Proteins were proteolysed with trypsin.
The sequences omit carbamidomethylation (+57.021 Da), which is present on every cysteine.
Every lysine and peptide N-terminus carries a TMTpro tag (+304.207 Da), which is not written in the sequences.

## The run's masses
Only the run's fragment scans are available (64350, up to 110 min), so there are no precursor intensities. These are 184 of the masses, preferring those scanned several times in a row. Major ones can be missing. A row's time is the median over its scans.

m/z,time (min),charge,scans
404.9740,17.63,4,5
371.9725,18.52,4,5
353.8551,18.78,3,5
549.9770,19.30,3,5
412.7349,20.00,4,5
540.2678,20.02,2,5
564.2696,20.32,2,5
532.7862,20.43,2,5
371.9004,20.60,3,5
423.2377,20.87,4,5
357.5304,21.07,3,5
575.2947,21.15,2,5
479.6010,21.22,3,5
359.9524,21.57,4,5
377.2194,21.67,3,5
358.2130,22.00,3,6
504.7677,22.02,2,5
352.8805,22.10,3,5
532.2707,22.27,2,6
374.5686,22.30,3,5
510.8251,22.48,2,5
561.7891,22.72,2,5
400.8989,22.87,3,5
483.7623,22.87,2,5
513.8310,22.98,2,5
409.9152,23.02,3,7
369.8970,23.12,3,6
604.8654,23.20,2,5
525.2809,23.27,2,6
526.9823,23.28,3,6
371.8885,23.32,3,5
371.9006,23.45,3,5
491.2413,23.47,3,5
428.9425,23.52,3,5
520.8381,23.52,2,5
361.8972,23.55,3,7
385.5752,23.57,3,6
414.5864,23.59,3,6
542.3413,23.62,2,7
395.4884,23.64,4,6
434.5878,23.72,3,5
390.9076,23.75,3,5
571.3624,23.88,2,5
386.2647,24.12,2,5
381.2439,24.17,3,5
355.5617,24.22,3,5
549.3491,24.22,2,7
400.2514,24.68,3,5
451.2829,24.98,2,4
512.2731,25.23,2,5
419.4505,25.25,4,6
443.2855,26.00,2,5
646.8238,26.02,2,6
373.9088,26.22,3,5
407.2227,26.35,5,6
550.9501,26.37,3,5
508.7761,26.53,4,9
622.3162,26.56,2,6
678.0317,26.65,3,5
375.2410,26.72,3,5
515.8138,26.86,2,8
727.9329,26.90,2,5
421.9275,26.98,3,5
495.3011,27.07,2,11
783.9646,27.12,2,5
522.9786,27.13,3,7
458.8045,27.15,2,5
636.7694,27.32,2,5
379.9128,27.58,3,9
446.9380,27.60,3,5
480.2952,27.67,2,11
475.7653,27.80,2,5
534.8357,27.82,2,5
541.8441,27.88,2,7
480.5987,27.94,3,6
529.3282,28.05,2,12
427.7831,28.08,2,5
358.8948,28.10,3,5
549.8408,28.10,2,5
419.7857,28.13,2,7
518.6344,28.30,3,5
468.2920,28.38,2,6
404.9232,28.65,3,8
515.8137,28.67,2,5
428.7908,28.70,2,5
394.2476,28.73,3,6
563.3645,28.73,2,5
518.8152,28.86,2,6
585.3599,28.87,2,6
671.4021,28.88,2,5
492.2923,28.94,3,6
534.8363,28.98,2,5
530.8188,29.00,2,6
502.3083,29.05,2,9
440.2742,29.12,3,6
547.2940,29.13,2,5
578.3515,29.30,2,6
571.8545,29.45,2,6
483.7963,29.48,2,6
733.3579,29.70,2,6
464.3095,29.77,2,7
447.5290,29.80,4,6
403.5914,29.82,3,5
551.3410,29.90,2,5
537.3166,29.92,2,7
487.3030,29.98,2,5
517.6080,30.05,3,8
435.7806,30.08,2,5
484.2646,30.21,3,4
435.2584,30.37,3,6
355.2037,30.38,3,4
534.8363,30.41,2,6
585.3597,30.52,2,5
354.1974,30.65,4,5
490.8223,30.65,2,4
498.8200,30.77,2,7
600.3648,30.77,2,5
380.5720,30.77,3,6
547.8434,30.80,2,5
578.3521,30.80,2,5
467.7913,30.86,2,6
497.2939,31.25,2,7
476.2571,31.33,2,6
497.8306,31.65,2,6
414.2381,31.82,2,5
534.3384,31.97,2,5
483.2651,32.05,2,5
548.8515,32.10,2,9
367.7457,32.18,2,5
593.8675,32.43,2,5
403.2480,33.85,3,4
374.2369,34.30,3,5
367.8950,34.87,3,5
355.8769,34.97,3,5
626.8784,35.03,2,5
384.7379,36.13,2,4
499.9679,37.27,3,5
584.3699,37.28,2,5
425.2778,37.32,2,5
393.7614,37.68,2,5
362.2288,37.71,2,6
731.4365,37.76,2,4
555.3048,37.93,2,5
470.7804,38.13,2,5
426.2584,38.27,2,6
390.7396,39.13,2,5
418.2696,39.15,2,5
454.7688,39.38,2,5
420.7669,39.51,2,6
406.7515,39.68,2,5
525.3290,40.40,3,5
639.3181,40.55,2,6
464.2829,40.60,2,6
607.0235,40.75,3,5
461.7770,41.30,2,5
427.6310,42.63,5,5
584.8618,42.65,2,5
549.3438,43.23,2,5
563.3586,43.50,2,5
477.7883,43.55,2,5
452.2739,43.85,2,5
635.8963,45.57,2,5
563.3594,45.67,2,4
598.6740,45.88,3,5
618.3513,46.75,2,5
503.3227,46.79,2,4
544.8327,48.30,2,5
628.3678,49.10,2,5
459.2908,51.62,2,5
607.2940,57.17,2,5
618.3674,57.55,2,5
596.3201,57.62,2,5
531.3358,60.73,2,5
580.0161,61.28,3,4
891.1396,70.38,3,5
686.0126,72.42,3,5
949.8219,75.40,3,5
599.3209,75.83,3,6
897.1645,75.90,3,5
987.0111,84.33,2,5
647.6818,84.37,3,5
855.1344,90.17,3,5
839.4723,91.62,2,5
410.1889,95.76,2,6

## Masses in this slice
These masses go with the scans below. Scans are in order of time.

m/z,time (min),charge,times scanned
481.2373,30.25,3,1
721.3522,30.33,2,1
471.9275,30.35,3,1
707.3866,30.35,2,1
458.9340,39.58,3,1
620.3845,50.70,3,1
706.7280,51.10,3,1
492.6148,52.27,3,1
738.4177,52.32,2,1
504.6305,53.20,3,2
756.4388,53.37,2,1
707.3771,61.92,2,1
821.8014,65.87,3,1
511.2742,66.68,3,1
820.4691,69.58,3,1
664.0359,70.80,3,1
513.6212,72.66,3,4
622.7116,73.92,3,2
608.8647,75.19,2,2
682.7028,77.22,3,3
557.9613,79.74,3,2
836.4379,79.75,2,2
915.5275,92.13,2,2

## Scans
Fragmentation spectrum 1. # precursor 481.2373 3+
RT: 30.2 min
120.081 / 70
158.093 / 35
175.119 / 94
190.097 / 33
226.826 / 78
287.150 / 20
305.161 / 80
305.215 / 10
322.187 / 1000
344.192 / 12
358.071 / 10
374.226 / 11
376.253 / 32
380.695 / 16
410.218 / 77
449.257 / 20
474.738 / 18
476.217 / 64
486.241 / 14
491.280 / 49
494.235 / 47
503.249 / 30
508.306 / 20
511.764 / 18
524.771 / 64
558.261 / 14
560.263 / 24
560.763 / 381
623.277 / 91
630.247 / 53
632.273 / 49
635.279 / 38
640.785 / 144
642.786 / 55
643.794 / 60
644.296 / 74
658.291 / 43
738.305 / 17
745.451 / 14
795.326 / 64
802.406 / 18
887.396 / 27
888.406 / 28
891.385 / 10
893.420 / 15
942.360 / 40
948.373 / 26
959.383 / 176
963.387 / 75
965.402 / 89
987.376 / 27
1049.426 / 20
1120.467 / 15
Best candidate: ADRGDEGDFR (confident)
Assigned peaks: 175.12 = y1 +R | 322.19 = y2 +F | 494.24 = y4 +GD | 623.28 = y5 +E | 738.31 = y6 +D | 795.33 = y7 +G | 476.22 = y8^2 +R | 376.25 = b1 +A | 491.28 = b2 +D | 410.22 = b5^2 +RGD | 474.74 = b6^2 +E | 503.25 = b7^2 +G | 560.76 = b8^2 +D | 158.09 = y1-NH3 | 305.16 = y2-NH3 | 1049.43 = y9-NH3 | 344.19 = b4-NH3^2 | 802.41 = b5-NH3 | 120.08 = immonium F | 305.22 = whole tag

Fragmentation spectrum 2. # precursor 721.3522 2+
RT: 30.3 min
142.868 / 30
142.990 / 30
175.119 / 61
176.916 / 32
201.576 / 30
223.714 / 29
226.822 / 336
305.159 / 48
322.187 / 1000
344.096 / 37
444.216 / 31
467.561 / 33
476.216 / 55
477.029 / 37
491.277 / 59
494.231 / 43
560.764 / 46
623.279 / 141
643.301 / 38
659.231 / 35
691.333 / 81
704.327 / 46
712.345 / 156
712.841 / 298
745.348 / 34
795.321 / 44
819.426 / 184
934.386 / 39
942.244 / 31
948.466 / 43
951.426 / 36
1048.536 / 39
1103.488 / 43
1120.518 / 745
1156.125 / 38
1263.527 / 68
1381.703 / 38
Same neutral mass as scan 1, in a different charge state and at about the same time. The peaks in common include that scan's b2, b8^2, y1, y2, y4, y5, y7 and y8^2.
Best candidate: ADRGDEGDFR (confident)
Assigned peaks: 175.12 = y1 +R | 322.19 = y2 +F | 494.23 = y4 +GD | 623.28 = y5 +E | 795.32 = y7 +GD | 951.43 = y8 +R | 476.22 = y8^2 | 491.28 = b2 +AD | 819.43 = b5 +RGD | 948.47 = b6 +E | 1120.52 = b8 +GD | 560.76 = b8^2 | 305.16 = y2-NH3 | 1103.49 = b8-NH3 | 712.35 = p-H2O^2 | 712.84 = p-NH3^2

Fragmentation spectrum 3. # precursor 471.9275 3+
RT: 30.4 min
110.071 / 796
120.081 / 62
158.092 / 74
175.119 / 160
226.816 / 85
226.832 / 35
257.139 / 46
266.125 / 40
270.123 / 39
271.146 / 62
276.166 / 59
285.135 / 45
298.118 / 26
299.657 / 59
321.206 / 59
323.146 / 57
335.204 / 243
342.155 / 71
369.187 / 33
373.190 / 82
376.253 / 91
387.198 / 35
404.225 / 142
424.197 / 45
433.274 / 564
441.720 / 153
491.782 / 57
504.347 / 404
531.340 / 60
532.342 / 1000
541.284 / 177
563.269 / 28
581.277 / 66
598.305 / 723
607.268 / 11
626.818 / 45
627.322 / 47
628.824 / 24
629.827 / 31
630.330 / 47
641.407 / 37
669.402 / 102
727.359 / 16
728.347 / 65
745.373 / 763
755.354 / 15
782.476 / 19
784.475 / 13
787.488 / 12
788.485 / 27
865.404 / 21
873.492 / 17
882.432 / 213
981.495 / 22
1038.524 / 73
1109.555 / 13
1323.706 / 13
Best candidate: AGVHFGHQTR (confident)
Assigned peaks: 175.12 = y1 +R | 276.17 = y2 +T | 404.23 = y3 +Q | 541.28 = y4 +H | 271.15 = y4^2 | 598.31 = y5 +G | 299.66 = y5^2 | 745.37 = y6 +F | 373.19 = y6^2 | 882.43 = y7 +H | 441.72 = y7^2 | 981.50 = y8 +V | 1038.52 = y9 +G | 376.25 = b1 +A | 433.27 = b2 +G | 532.34 = b3 +V | 669.40 = b4 +H | 335.20 = b4^2 | 873.49 = b6 +FG | 158.09 = y1-NH3 | 387.20 = y3-NH3 | 581.28 = y5-NH3 | 727.36 = y6-H2O | 728.35 = y6-NH3 | 865.40 = y7-NH3 | 504.35 = a3 | 641.41 = a4 | 257.14 = int. HF-CO | 266.13 = int. HQ | 285.14 = int. HF | 323.15 = int. GHQ | 342.16 = int. HFG | 424.20 = int. GHQT | 110.07 = immonium H | 120.08 = immonium F

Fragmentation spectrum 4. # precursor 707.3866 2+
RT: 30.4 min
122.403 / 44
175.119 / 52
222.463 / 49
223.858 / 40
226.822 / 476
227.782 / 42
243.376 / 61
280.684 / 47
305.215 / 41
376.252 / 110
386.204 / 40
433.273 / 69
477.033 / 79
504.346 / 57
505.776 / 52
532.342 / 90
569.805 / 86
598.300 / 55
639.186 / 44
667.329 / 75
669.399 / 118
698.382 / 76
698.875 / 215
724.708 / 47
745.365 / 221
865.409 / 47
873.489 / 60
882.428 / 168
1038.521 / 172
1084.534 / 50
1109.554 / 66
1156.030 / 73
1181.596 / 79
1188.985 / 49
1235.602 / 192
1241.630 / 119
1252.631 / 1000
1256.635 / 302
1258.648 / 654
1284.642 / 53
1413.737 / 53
The same neutral mass as scan 3, in a different charge state and at about the same time. Recurring here: that scan's b3, b4, b6, y1, y5, y6, y7 and y9.
Best candidate: AGVHFGHQTR (confident)
Assigned peaks: 175.12 = y1 +R | 598.30 = y5 | 745.37 = y6 +F | 882.43 = y7 +H | 1038.52 = y9 +GV | 376.25 = b1 +A | 433.27 = b2 +G | 532.34 = b3 +V | 669.40 = b4 +H | 873.49 = b6 +FG | 505.78 = b7^2 +H | 569.81 = b8^2 +Q | 865.41 = y7-NH3 | 504.35 = a3 | 698.38 = p-H2O^2 | 698.88 = p-NH3^2 | 305.22 = whole tag

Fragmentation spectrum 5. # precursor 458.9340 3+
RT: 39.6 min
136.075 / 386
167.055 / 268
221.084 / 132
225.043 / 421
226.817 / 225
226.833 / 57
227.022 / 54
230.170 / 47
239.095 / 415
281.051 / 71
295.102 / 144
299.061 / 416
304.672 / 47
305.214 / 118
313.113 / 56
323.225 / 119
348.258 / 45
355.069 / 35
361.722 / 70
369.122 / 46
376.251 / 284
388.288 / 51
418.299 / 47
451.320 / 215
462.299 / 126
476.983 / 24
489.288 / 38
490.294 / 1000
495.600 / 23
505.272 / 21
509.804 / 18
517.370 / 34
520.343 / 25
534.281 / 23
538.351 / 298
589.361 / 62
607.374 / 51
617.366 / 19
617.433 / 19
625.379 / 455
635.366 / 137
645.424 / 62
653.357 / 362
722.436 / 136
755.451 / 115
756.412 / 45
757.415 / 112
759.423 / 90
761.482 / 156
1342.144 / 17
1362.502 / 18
Best candidate: ANYPSSK (confident)
Assigned peaks: 451.32 = y1 +K | 538.35 = y2 +S | 625.38 = y3 +S | 722.44 = y4 +P | 361.72 = y4^2 | 376.25 = b1 +A | 490.29 = b2 +N | 653.36 = b3 +Y | 520.34 = y2-H2O | 607.37 = y3-H2O | 348.26 = a1 | 462.30 = a2 | 136.08 = immonium Y | 305.21 = whole tag

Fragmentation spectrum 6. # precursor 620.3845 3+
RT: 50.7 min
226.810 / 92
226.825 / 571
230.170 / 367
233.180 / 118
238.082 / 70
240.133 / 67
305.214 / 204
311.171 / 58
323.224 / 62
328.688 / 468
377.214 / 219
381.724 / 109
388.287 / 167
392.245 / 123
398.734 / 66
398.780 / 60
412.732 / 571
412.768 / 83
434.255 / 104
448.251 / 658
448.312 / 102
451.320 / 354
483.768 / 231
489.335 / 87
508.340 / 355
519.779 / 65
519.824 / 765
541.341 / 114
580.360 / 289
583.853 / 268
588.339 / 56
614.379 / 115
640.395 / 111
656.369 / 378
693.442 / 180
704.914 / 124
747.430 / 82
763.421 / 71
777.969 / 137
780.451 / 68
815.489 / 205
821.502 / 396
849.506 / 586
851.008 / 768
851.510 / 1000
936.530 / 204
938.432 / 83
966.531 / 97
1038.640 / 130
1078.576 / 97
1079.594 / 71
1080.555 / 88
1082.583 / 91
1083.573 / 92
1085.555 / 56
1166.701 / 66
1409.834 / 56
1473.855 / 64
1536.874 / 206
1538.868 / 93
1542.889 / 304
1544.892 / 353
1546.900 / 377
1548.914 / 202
Best candidate: SKVDQLEK (confident)
Assigned peaks: 451.32 = y1 +K | 580.36 = y2 +E | 693.44 = y3 +L | 821.50 = y4 +Q | 936.53 = y5 +D | 392.25 = b1 +S | 1038.64 = b4 +KVD | 519.82 = b4^2 | 1166.70 = b5 +Q | 583.85 = b5^2 | 640.40 = b6^2 +L | 704.91 = b7^2 +E | 614.38 = p-H2O^3 | 305.21 = whole tag

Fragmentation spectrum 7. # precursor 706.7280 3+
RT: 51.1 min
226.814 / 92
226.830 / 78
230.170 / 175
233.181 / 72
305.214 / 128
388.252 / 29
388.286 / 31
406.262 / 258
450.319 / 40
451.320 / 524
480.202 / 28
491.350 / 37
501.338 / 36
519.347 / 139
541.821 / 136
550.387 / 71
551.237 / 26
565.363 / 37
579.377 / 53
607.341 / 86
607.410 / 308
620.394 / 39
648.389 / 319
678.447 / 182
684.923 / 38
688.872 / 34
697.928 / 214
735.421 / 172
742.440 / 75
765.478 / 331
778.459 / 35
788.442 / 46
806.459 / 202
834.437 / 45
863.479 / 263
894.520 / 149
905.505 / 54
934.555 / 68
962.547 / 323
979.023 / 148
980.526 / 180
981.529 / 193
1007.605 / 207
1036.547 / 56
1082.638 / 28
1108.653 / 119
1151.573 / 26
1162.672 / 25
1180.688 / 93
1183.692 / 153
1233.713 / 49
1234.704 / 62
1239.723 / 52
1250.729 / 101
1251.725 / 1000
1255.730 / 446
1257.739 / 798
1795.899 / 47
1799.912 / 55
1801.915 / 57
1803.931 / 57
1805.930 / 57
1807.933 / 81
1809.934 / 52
Best candidate: TEKDMYYQK (confident)
Assigned peaks: 451.32 = y1 +K | 579.38 = y2 +Q | 742.44 = y3 +Y | 905.51 = y4 +Y | 1036.55 = y5 +M | 1151.57 = y6 +D | 406.26 = b1 +T | 1082.64 = b4 +EKD | 541.82 = b4^2 | 607.34 = b5^2 +M | 688.87 = b6^2 +Y | 834.44 = b8^2 +YQ | 305.21 = whole tag
Probably mixed in: TLESAGVK, charge 2, m/z 706.93; its peaks: 519.35 = b2 | 550.39 = y2 | 607.41 = y3 | 648.39 = b3 | 678.45 = y4 | 735.42 = b4 | 765.48 = y5 | 806.46 = b5 | 863.48 = b6 | 894.52 = y6 | 962.55 = b7 | 1007.61 = y7

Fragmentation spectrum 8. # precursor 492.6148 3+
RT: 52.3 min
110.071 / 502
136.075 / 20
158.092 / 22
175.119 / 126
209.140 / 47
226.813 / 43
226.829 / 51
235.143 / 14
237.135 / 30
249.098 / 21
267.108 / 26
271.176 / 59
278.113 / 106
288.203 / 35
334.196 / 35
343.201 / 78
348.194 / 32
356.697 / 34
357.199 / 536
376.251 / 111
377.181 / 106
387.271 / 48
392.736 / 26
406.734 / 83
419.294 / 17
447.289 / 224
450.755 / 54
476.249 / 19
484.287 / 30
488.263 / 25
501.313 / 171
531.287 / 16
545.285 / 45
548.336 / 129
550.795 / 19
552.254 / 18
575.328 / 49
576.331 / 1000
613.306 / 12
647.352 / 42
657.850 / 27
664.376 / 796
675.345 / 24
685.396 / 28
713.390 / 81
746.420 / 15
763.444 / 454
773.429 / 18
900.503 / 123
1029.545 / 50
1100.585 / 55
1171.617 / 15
Best candidate: AAEHVYNVLR (confident)
Assigned peaks: 175.12 = y1 +R | 288.20 = y2 +L | 387.27 = y3 +V | 501.31 = y4 +N | 664.38 = y5 +Y | 763.44 = y6 +V | 900.50 = y7 +H | 450.76 = y7^2 | 1029.55 = y8 +E | 1100.59 = y9 +A | 550.80 = y9^2 | 376.25 = b1 +A | 447.29 = b2 +A | 576.33 = b3 +E | 713.39 = b4 +H | 357.20 = b4^2 | 406.73 = b5^2 +V | 488.26 = b6^2 +Y | 545.29 = b7^2 +N | 158.09 = y1-NH3 | 271.18 = y2-NH3 | 484.29 = y4-NH3 | 647.35 = y5-NH3 | 746.42 = y6-NH3 | 348.19 = b4-H2O^2 | 419.29 = a2 | 548.34 = a3 | 685.40 = a4 | 209.14 = int. HV-CO | 237.14 = int. HV | 249.10 = int. EH-H2O | 267.11 = int. EH | 278.11 = int. YN | 377.18 = int. VYN | 476.25 = int. VYNV | 110.07 = immonium H | 136.08 = immonium Y

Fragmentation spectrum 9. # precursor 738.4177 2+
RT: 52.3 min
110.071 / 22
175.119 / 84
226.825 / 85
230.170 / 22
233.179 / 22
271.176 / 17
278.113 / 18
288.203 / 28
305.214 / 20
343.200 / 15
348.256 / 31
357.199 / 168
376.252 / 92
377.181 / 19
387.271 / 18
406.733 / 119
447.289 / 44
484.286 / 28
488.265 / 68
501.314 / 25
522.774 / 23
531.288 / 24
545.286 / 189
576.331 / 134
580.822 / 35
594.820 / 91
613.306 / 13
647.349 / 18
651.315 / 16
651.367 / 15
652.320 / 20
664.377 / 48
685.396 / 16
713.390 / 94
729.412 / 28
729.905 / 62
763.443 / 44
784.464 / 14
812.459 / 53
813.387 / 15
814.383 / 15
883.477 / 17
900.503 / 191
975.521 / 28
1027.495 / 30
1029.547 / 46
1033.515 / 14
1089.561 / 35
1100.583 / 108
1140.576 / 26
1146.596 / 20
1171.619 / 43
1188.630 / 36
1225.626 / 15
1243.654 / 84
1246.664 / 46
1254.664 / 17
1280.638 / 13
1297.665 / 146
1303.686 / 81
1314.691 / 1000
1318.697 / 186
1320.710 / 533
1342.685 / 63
The same neutral mass as scan 8, at another charge and at about the same time. The peaks in common include scan 8's y2, y3, y4, y5, y6, y7, y8 and y9.
Best candidate: AAEHVYNVLR (confident)
Assigned peaks: 175.12 = y1 +R | 288.20 = y2 +L | 387.27 = y3 +V | 501.31 = y4 +N | 664.38 = y5 +Y | 763.44 = y6 +V | 900.50 = y7 +H | 1029.55 = y8 +E | 1100.58 = y9 +A | 376.25 = b1 +A | 447.29 = b2 +A | 576.33 = b3 +E | 713.39 = b4 +H | 812.46 = b5 +V | 406.73 = b5^2 | 975.52 = b6 +Y | 488.27 = b6^2 | 1089.56 = b7 +N | 545.29 = b7^2 | 1188.63 = b8 +V | 594.82 = b8^2 | 651.37 = b9^2 +L | 271.18 = y2-NH3 | 484.29 = y4-NH3 | 647.35 = y5-NH3 | 883.48 = y7-NH3 | 348.26 = a1 | 685.40 = a4 | 784.46 = a5 | 729.41 = p-H2O^2 | 729.91 = p-NH3^2 | 377.18 = int. VYN | 110.07 = immonium H | 305.21 = whole tag

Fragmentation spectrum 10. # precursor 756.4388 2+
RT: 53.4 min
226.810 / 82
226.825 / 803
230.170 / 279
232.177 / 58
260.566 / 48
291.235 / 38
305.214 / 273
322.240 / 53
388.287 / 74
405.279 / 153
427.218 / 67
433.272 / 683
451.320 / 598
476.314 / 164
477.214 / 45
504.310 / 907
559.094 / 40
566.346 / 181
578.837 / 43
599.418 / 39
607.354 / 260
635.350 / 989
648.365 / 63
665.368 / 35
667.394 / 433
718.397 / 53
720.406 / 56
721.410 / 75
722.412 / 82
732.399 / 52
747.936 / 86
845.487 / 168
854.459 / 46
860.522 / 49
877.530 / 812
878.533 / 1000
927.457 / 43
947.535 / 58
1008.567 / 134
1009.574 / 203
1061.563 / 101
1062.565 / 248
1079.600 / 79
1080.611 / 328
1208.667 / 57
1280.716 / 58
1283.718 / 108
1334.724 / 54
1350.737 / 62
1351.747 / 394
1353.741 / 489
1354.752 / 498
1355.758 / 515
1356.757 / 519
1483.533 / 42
Best candidate: QAMPITDK (confident)
Assigned peaks: 451.32 = y1 +K | 566.35 = y2 +D | 667.39 = y3 +T | 877.53 = y5 +PI | 1008.57 = y6 +M | 1079.60 = y7 +A | 433.27 = b1 +Q | 504.31 = b2 +A | 635.35 = b3 +M | 732.40 = b4 +P | 845.49 = b5 +I | 1061.56 = b7 +TD | 405.28 = a1 | 476.31 = a2 | 607.35 = a3 | 427.22 = int. PITD | 305.21 = whole tag

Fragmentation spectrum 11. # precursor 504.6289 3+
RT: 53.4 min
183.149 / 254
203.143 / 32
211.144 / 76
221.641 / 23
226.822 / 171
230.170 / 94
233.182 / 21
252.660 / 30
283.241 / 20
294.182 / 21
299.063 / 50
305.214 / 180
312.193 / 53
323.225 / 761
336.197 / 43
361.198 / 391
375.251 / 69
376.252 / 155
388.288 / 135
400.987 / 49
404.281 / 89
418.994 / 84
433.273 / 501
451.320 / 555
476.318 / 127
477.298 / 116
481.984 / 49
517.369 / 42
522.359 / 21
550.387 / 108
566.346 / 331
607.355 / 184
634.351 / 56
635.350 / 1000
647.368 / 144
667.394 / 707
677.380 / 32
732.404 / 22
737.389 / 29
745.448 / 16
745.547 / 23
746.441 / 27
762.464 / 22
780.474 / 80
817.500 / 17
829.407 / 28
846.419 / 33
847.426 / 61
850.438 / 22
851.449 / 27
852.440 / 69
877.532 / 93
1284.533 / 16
The same neutral mass as scan 10, in a different charge state and at about the same time. Recurring here: that scan's b1, b3, b4, y1, y2, y3 and y5.
Best candidate: QAMPITDK (confident)
Assigned peaks: 451.32 = y1 +K | 566.35 = y2 +D | 667.39 = y3 +T | 780.47 = y4 +I | 877.53 = y5 +P | 433.27 = b1 +Q | 635.35 = b3 +AM | 732.40 = b4 +P | 762.46 = y4-H2O | 476.32 = a2 | 607.36 = a3 | 183.15 = int. PI-CO | 211.14 = int. PI | 294.18 = int. PIT-H2O | 312.19 = int. PIT | 305.21 = whole tag

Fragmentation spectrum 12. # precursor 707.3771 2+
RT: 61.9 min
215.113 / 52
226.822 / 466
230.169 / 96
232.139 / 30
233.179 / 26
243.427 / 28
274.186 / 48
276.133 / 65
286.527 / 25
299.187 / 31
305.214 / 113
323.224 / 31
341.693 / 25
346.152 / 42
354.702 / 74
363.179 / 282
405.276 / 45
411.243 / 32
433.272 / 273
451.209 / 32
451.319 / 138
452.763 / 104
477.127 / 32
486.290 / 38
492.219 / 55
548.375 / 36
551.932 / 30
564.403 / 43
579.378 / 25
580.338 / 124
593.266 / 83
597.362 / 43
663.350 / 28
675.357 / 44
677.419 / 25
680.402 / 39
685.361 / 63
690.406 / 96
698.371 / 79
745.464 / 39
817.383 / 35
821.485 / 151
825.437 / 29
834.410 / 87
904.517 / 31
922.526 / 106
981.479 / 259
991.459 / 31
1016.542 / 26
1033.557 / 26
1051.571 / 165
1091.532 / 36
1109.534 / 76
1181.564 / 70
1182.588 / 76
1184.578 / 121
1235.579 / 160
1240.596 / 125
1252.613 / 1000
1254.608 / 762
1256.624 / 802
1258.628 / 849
Best candidate: QFQLTEMGR (confident)
Assigned peaks: 232.14 = y2 +GR | 363.18 = y3 +M | 492.22 = y4 +E | 593.27 = y5 +T | 834.41 = y7 +QL | 981.48 = y8 +F | 433.27 = b1 +Q | 580.34 = b2 +F | 821.49 = b4 +QL | 922.53 = b5 +T | 1051.57 = b6 +E | 215.11 = y2-NH3 | 346.15 = y3-NH3 | 817.38 = y7-NH3 | 904.52 = b5-H2O | 1033.56 = b6-H2O | 405.28 = a1 | 680.40 = a3 | 698.37 = p-H2O^2 | 305.21 = whole tag

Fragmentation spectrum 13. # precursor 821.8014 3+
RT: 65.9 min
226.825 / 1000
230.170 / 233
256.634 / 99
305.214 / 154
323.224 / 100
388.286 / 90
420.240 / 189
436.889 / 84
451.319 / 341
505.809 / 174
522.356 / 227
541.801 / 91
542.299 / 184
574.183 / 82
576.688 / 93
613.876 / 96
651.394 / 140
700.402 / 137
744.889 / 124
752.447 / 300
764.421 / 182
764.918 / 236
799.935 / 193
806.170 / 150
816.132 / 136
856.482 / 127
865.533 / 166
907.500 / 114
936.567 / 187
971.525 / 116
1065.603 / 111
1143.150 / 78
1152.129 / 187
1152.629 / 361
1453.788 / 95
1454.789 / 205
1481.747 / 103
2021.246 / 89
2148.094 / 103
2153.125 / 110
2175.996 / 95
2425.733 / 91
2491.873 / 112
Best candidate: DTGKPTW[+3.9949]EALTEAK (fairly confident)
Assigned peaks: 451.32 = y1 +K | 522.36 = y2 +A | 651.39 = y3 +E | 752.45 = y4 +T | 865.53 = y5 +L | 936.57 = y6 +A | 1065.60 = y7 +E | 1453.79 = y10 +PTW[+3.9949] | 420.24 = b1 +D | 505.81 = b4^2 +TGK | 764.42 = b8^2 | 799.94 = b9^2 +A | 856.48 = b10^2 +L | 971.53 = b12^2 +TE | 816.13 = p-NH3^3 | 305.21 = whole tag | 764.92 = b8^2+i

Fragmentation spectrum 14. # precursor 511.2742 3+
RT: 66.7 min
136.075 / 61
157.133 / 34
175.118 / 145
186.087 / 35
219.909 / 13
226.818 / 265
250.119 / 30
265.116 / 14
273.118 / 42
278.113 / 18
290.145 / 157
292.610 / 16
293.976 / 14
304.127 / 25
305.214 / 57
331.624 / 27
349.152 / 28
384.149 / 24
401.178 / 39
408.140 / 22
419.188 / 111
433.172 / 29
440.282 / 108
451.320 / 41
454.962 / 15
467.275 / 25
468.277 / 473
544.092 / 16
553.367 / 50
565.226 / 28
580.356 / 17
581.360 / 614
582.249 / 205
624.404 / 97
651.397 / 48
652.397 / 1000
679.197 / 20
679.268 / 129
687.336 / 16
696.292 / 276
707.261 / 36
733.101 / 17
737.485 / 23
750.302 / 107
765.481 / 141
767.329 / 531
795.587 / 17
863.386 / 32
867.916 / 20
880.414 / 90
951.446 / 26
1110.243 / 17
Best candidate: YLAIANYEDR (confident)
Assigned peaks: 175.12 = y1 +R | 290.15 = y2 +D | 419.19 = y3 +E | 582.25 = y4 +Y | 696.29 = y5 +N | 767.33 = y6 +A | 880.41 = y7 +I | 951.45 = y8 +A | 468.28 = b1 +Y | 581.36 = b2 +L | 652.40 = b3 +A | 765.48 = b4 +I | 273.12 = y2-NH3 | 401.18 = y3-H2O | 565.23 = y4-NH3 | 679.27 = y5-NH3 | 750.30 = y6-NH3 | 863.39 = y7-NH3 | 440.28 = a1 | 553.37 = a2 | 624.40 = a3 | 737.49 = a4 | 186.09 = int. AN | 250.12 = int. NY-CO | 278.11 = int. NY | 349.15 = int. ANY | 408.14 = int. YED | 136.08 = immonium Y | 305.21 = whole tag

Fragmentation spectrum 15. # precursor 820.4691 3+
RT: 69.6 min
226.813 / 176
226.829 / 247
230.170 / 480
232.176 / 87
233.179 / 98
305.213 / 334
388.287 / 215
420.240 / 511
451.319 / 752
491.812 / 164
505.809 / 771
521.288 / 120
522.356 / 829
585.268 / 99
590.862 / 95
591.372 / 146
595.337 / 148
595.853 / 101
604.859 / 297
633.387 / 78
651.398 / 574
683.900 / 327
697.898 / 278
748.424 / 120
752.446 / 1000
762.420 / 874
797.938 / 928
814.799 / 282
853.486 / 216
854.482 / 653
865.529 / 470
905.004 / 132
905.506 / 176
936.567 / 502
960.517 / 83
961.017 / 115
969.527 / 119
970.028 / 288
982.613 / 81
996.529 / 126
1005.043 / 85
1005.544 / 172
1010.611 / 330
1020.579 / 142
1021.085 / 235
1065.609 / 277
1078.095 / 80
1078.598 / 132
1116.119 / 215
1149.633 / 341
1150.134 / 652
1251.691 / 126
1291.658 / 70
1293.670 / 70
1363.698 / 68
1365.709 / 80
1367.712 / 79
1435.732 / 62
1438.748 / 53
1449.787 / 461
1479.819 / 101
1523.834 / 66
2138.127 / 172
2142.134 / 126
Against scan 13, this peptide measures about 4.00 Da lighter. Recurring here: that scan's b4^2, y1, y2, y3, y4, y5, y6 and y7. Moved by the same mass, divided by the ion's charge: that scan's b8^2 to 762.42, b9^2 to 797.94, b10^2 to 854.48, b12^2 to 969.53, y10 to 1449.79.
Best candidate: DTGKPTWEALTEAK (confident)
Assigned peaks: 451.32 = y1 +K | 522.36 = y2 +A | 651.40 = y3 +E | 752.45 = y4 +T | 865.53 = y5 +L | 936.57 = y6 +A | 1065.61 = y7 +E | 1251.69 = y8 +W | 1449.79 = y10 +PT | 1020.58 = y13^2 +TGK | 420.24 = b1 +D | 521.29 = b2 +T | 1010.61 = b4 +GK | 505.81 = b4^2 | 604.86 = b6^2 +PT | 697.90 = b7^2 +W | 1523.83 = b8 +E | 762.42 = b8^2 | 797.94 = b9^2 +A | 854.48 = b10^2 +L | 905.00 = b11^2 +T | 969.53 = b12^2 +E | 1005.04 = b13^2 +A | 633.39 = y3-H2O | 595.85 = b6-H2O^2 | 960.52 = b12-H2O^2 | 961.02 = b12-NH3^2 | 996.53 = b13-NH3^2 | 982.61 = a4 | 814.80 = p-NH3^3 | 585.27 = int. PTWEA | 305.21 = whole tag | 905.51 = b11^2+i | 1005.54 = b13^2+i | 1021.09 = y13^2+i

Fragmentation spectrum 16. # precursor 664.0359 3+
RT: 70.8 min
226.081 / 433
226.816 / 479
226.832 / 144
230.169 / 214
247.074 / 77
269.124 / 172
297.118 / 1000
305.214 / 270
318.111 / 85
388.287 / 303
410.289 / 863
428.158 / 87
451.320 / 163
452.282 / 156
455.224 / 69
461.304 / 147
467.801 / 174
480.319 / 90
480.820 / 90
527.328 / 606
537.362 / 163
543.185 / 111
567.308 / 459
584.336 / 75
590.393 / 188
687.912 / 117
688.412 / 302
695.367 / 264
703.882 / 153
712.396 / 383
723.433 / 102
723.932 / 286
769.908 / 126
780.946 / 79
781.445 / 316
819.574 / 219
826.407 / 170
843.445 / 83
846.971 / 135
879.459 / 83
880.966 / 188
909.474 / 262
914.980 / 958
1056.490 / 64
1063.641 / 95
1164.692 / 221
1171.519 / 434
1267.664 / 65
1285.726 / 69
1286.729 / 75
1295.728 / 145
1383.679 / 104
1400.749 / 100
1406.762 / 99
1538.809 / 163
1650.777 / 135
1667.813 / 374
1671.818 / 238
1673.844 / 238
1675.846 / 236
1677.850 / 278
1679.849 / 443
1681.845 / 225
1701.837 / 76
Best candidate: FDQMTEDLVKR (confident)
Assigned peaks: 819.57 = y4 | 410.29 = y4^2 | 467.80 = y5^2 +D | 1063.64 = y6 +E | 1164.69 = y7 +T | 1295.73 = y8 +M | 712.40 = y9^2 +Q | 1538.81 = y10 +D | 769.91 = y10^2 | 452.28 = b1 +F | 567.31 = b2 +D | 695.37 = b3 +Q | 826.41 = b4 +M | 1056.49 = b6 +TE | 1171.52 = b7 +D | 1383.68 = b9 +LV | 590.39 = y2-NH3 | 1406.76 = y9-NH3 | 703.88 = y9-NH3^2 | 305.21 = whole tag

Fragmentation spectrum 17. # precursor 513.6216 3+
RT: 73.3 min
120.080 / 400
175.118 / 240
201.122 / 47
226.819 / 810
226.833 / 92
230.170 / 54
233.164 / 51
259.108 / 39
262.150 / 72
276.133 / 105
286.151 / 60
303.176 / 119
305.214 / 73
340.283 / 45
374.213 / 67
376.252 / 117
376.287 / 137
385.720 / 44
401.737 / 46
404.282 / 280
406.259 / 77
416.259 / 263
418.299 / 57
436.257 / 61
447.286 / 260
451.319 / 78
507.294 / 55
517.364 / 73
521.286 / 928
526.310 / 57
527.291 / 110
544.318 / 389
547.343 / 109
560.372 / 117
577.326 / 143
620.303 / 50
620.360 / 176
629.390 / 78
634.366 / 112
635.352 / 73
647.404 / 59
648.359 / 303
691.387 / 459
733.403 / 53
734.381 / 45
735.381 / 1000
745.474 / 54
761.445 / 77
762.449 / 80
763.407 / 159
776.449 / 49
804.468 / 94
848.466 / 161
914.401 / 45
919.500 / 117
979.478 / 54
Best candidate: TDVDLFQLQR (confident)
Assigned peaks: 175.12 = y1 +R | 303.18 = y2 +Q | 416.26 = y3 +L | 544.32 = y4 +Q | 691.39 = y5 +F | 804.47 = y6 +L | 919.50 = y7 +D | 406.26 = b1 +T | 521.29 = b2 +D | 620.36 = b3 +V | 735.38 = b4 +D | 848.47 = b5 +L | 286.15 = y2-NH3 | 526.31 = y4-H2O | 527.29 = y4-NH3 | 276.13 = int. FQ | 120.08 = immonium F | 305.21 = whole tag
Probably mixed in: AALSEELFQAR, charge 3, m/z 513.62; its peaks: 374.21 = y3 | 447.29 = b2 | 560.37 = b3 | 634.37 = y5 | 647.40 = b4 | 763.41 = y6 | 776.45 = b5 | 979.48 = y8

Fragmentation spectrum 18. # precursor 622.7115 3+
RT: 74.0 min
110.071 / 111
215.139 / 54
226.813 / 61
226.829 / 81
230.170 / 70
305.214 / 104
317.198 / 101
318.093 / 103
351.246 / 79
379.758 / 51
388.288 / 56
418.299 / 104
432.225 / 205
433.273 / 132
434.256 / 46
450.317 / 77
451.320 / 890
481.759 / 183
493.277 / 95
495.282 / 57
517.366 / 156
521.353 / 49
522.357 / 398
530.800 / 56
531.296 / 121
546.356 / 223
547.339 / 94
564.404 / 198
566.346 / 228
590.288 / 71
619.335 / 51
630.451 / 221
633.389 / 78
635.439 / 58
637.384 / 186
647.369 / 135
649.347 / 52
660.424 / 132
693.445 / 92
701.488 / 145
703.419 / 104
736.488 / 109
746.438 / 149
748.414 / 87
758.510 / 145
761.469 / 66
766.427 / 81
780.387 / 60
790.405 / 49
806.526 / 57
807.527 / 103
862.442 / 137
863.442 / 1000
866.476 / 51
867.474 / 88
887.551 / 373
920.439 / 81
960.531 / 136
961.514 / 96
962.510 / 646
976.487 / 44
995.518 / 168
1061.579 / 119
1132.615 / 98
Best candidate: EILTNNAIELK (confident)
Assigned peaks: 451.32 = y1 +K | 564.40 = y2 +L | 693.45 = y3 +E | 806.53 = y4 +I | 434.26 = b1 +E | 547.34 = b2 +I | 660.42 = b3 +L | 761.47 = b4 +T | 305.21 = whole tag
Probably mixed in: IVIAGEITEADK, charge 3, m/z 623.04; its peaks: 517.37 = b2 | 566.35 = y2 | 630.45 = b3 | 637.38 = y3 | 701.49 = b4 | 758.51 = b5 | 766.43 = y4 | 867.47 = y5 | 887.55 = b6

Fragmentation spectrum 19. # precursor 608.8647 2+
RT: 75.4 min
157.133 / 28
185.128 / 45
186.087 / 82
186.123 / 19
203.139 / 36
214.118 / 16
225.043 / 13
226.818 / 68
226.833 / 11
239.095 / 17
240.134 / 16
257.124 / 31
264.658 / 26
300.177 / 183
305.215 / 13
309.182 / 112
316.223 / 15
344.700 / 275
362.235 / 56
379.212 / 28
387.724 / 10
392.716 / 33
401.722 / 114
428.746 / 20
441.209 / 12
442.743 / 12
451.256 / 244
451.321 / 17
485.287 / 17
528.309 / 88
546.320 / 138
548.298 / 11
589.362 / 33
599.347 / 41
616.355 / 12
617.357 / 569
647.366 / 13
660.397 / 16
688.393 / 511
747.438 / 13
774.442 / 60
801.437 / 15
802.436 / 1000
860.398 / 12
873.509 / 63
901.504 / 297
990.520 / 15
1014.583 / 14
Best candidate: GPSAANVIAL (confident)
Assigned peaks: 203.14 = y2 +AL | 316.22 = y3 +I | 362.24 = b1 +G | 546.32 = b3 +PS | 617.36 = b4 +A | 688.39 = b5 +A | 802.44 = b6 +N | 901.50 = b7 +V | 1014.58 = b8 +I | 185.13 = y2-H2O | 528.31 = b3-H2O | 599.35 = b4-H2O | 589.36 = a4 | 660.40 = a5 | 774.44 = a6 | 873.51 = a7 | 186.09 = int. AN | 186.12 = int. NV-CO | 214.12 = int. NV | 257.12 = int. AAN | 441.21 = int. PSAAN | 305.22 = whole tag

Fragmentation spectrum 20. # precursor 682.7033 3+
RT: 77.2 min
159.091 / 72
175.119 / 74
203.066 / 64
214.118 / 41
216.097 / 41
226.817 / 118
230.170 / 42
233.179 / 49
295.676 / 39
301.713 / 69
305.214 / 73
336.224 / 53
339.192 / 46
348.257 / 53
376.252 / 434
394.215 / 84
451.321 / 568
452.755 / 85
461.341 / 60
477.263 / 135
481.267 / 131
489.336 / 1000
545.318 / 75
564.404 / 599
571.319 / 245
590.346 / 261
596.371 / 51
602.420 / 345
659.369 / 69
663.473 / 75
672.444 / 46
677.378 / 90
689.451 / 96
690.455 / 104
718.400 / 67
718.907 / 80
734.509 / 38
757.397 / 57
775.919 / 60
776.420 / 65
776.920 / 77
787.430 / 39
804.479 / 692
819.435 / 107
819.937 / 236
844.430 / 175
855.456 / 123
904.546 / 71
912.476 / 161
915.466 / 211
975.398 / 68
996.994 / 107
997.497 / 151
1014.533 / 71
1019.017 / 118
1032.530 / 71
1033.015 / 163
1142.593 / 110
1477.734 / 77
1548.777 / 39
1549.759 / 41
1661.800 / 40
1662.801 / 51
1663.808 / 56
Best candidate: N[+0.9840]GISQVGAVASWPIADR (confident)
Assigned peaks: 175.12 = y1 +R | 571.32 = y5 | 757.40 = y6 +W | 844.43 = y7 +S | 915.47 = y8 +A | 1014.53 = y9 +V | 1142.59 = y11 +GA | 477.26 = b2 +N[+0.9840]G | 590.35 = b3 +I | 677.38 = b4 +S | 776.42 = y15-H2O^2 | 659.37 = b4-H2O | 787.43 = b5-H2O | 159.09 = immonium W | 305.21 = whole tag | 776.92 = y15-H2O^2+i

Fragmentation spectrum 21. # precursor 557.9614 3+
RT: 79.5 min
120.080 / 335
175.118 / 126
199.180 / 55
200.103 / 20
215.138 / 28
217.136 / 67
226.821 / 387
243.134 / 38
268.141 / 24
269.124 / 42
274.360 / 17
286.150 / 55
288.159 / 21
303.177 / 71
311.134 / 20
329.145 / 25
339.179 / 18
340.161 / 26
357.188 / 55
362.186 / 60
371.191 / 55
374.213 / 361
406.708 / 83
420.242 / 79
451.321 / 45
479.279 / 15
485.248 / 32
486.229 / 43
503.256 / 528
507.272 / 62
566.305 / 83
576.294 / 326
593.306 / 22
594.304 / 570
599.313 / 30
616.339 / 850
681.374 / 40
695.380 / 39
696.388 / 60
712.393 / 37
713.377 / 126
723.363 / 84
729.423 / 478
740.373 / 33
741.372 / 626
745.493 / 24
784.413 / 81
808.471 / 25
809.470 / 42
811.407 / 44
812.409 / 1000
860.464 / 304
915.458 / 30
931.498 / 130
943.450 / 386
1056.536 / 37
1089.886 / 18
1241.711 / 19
Best candidate: DSSFAMLLEAQR (confident)
Assigned peaks: 175.12 = y1 +R | 303.18 = y2 +Q | 374.21 = y3 +A | 503.26 = y4 +E | 616.34 = y5 +L | 729.42 = y6 +L | 860.46 = y7 +M | 931.50 = y8 +A | 420.24 = b1 +D | 507.27 = b2 +S | 594.30 = b3 +S | 741.37 = b4 +F | 812.41 = b5 +A | 943.45 = b6 +M | 1056.54 = b7 +L | 286.15 = y2-NH3 | 357.19 = y3-NH3 | 485.25 = y4-H2O | 486.23 = y4-NH3 | 599.31 = y5-NH3 | 712.39 = y6-NH3 | 576.29 = b3-H2O | 723.36 = b4-H2O | 479.28 = a2 | 566.31 = a3 | 713.38 = a4 | 784.41 = a5 | 915.46 = a6 | 200.10 = int. AQ | 215.14 = int. LE-CO | 243.13 = int. LE | 311.13 = int. EAQ-H2O | 329.15 = int. EAQ | 120.08 = immonium F

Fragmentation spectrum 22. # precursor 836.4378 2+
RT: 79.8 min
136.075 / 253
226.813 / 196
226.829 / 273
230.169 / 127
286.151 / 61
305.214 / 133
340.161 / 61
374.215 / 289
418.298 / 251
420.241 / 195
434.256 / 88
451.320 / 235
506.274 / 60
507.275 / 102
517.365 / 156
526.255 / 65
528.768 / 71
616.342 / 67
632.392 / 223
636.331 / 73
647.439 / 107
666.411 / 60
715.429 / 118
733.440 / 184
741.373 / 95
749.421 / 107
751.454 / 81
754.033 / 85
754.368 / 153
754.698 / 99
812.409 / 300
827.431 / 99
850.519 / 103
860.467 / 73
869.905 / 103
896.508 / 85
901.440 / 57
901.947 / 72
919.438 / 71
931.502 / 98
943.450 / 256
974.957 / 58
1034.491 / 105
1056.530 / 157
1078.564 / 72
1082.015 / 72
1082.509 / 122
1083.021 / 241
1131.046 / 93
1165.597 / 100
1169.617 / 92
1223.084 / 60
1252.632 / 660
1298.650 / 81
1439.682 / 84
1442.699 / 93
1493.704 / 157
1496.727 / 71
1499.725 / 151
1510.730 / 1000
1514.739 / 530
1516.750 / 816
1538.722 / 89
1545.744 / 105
The same neutral mass as scan 21, in a different charge state and at about the same time. Shared peaks include that scan's b4, b5, b6, b7, y3, y5, y7 and y8.
Best candidate: DSSFAMLLEAQR (confident)
Assigned peaks: 374.22 = y3 +AQR | 616.34 = y5 +LE | 860.47 = y7 +ML | 931.50 = y8 +A | 1078.56 = y9 +F | 1165.60 = y10 +S | 1252.63 = y11 +S | 420.24 = b1 +D | 507.28 = b2 +S | 741.37 = b4 +SF | 812.41 = b5 +A | 943.45 = b6 +M | 1056.53 = b7 +L | 1169.62 = b8 +L | 1298.65 = b9 +E | 286.15 = y2-NH3 | 827.43 = p-H2O^2 | 305.21 = whole tag
Probably mixed in: LVDTYPSPPTQVNWLGTDESGRDVMTR, charge 4, m/z 835.42; its peaks: 506.27 = y4 | 517.37 = b2 | 632.39 = b3 | 733.44 = b4 | 896.51 = b5

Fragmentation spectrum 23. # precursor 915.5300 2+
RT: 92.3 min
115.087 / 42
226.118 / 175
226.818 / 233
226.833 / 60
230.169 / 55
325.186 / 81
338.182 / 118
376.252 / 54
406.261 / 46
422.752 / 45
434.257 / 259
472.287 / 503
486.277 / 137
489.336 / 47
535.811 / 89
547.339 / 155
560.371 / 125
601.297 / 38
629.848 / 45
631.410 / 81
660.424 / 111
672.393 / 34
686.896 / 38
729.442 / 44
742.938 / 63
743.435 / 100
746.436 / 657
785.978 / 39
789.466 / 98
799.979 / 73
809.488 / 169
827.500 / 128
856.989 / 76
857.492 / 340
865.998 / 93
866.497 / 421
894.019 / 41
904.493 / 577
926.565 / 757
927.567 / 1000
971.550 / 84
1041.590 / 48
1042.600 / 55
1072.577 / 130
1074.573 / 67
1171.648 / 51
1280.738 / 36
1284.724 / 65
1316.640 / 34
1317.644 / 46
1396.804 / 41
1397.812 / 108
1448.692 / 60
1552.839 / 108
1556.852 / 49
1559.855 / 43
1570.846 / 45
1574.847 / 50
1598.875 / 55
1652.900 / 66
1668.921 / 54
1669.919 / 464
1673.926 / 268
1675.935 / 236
Best candidate: ELLEDPTRLLLDV (confident)
Assigned peaks: 926.57 = y8 | 1041.59 = y9 +D | 1396.80 = y12 +LLE | 434.26 = b1 +E | 547.34 = b2 +L | 660.42 = b3 +L | 789.47 = b4 +E | 904.49 = b5 +D | 629.85 = b8^2 +PTR | 742.94 = b10^2 +LL | 856.99 = b12^2 +LD | 406.26 = a1 | 743.44 = b10^2+i | 1042.60 = y9+i

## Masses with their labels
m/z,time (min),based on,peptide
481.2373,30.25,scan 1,ADRGDEGDFR
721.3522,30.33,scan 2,ADRGDEGDFR
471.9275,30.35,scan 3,AGVHFGHQTR
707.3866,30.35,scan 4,AGVHFGHQTR
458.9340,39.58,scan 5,ANYPSSK
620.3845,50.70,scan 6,SKVDQLEK
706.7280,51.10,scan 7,TEKDMYYQK
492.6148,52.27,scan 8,AAEHVYNVLR
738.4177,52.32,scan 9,AAEHVYNVLR
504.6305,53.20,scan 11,QAMPITDK
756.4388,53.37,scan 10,QAMPITDK
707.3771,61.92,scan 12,QFQLTEMGR
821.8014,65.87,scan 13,DTGKPTW[+3.9949]EALTEAK
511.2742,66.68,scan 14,YLAIANYEDR
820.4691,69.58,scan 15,DTGKPTWEALTEAK
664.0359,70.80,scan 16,FDQMTEDLVKR
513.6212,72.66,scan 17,TDVDLFQLQR
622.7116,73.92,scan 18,EILTNNAIELK
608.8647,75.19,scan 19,GPSAANVIAL
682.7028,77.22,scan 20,N[+0.9840]GISQVGAVASWPIADR
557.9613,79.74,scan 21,DSSFAMLLEAQR
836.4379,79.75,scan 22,DSSFAMLLEAQR
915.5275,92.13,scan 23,ELLEDPTRLLLDV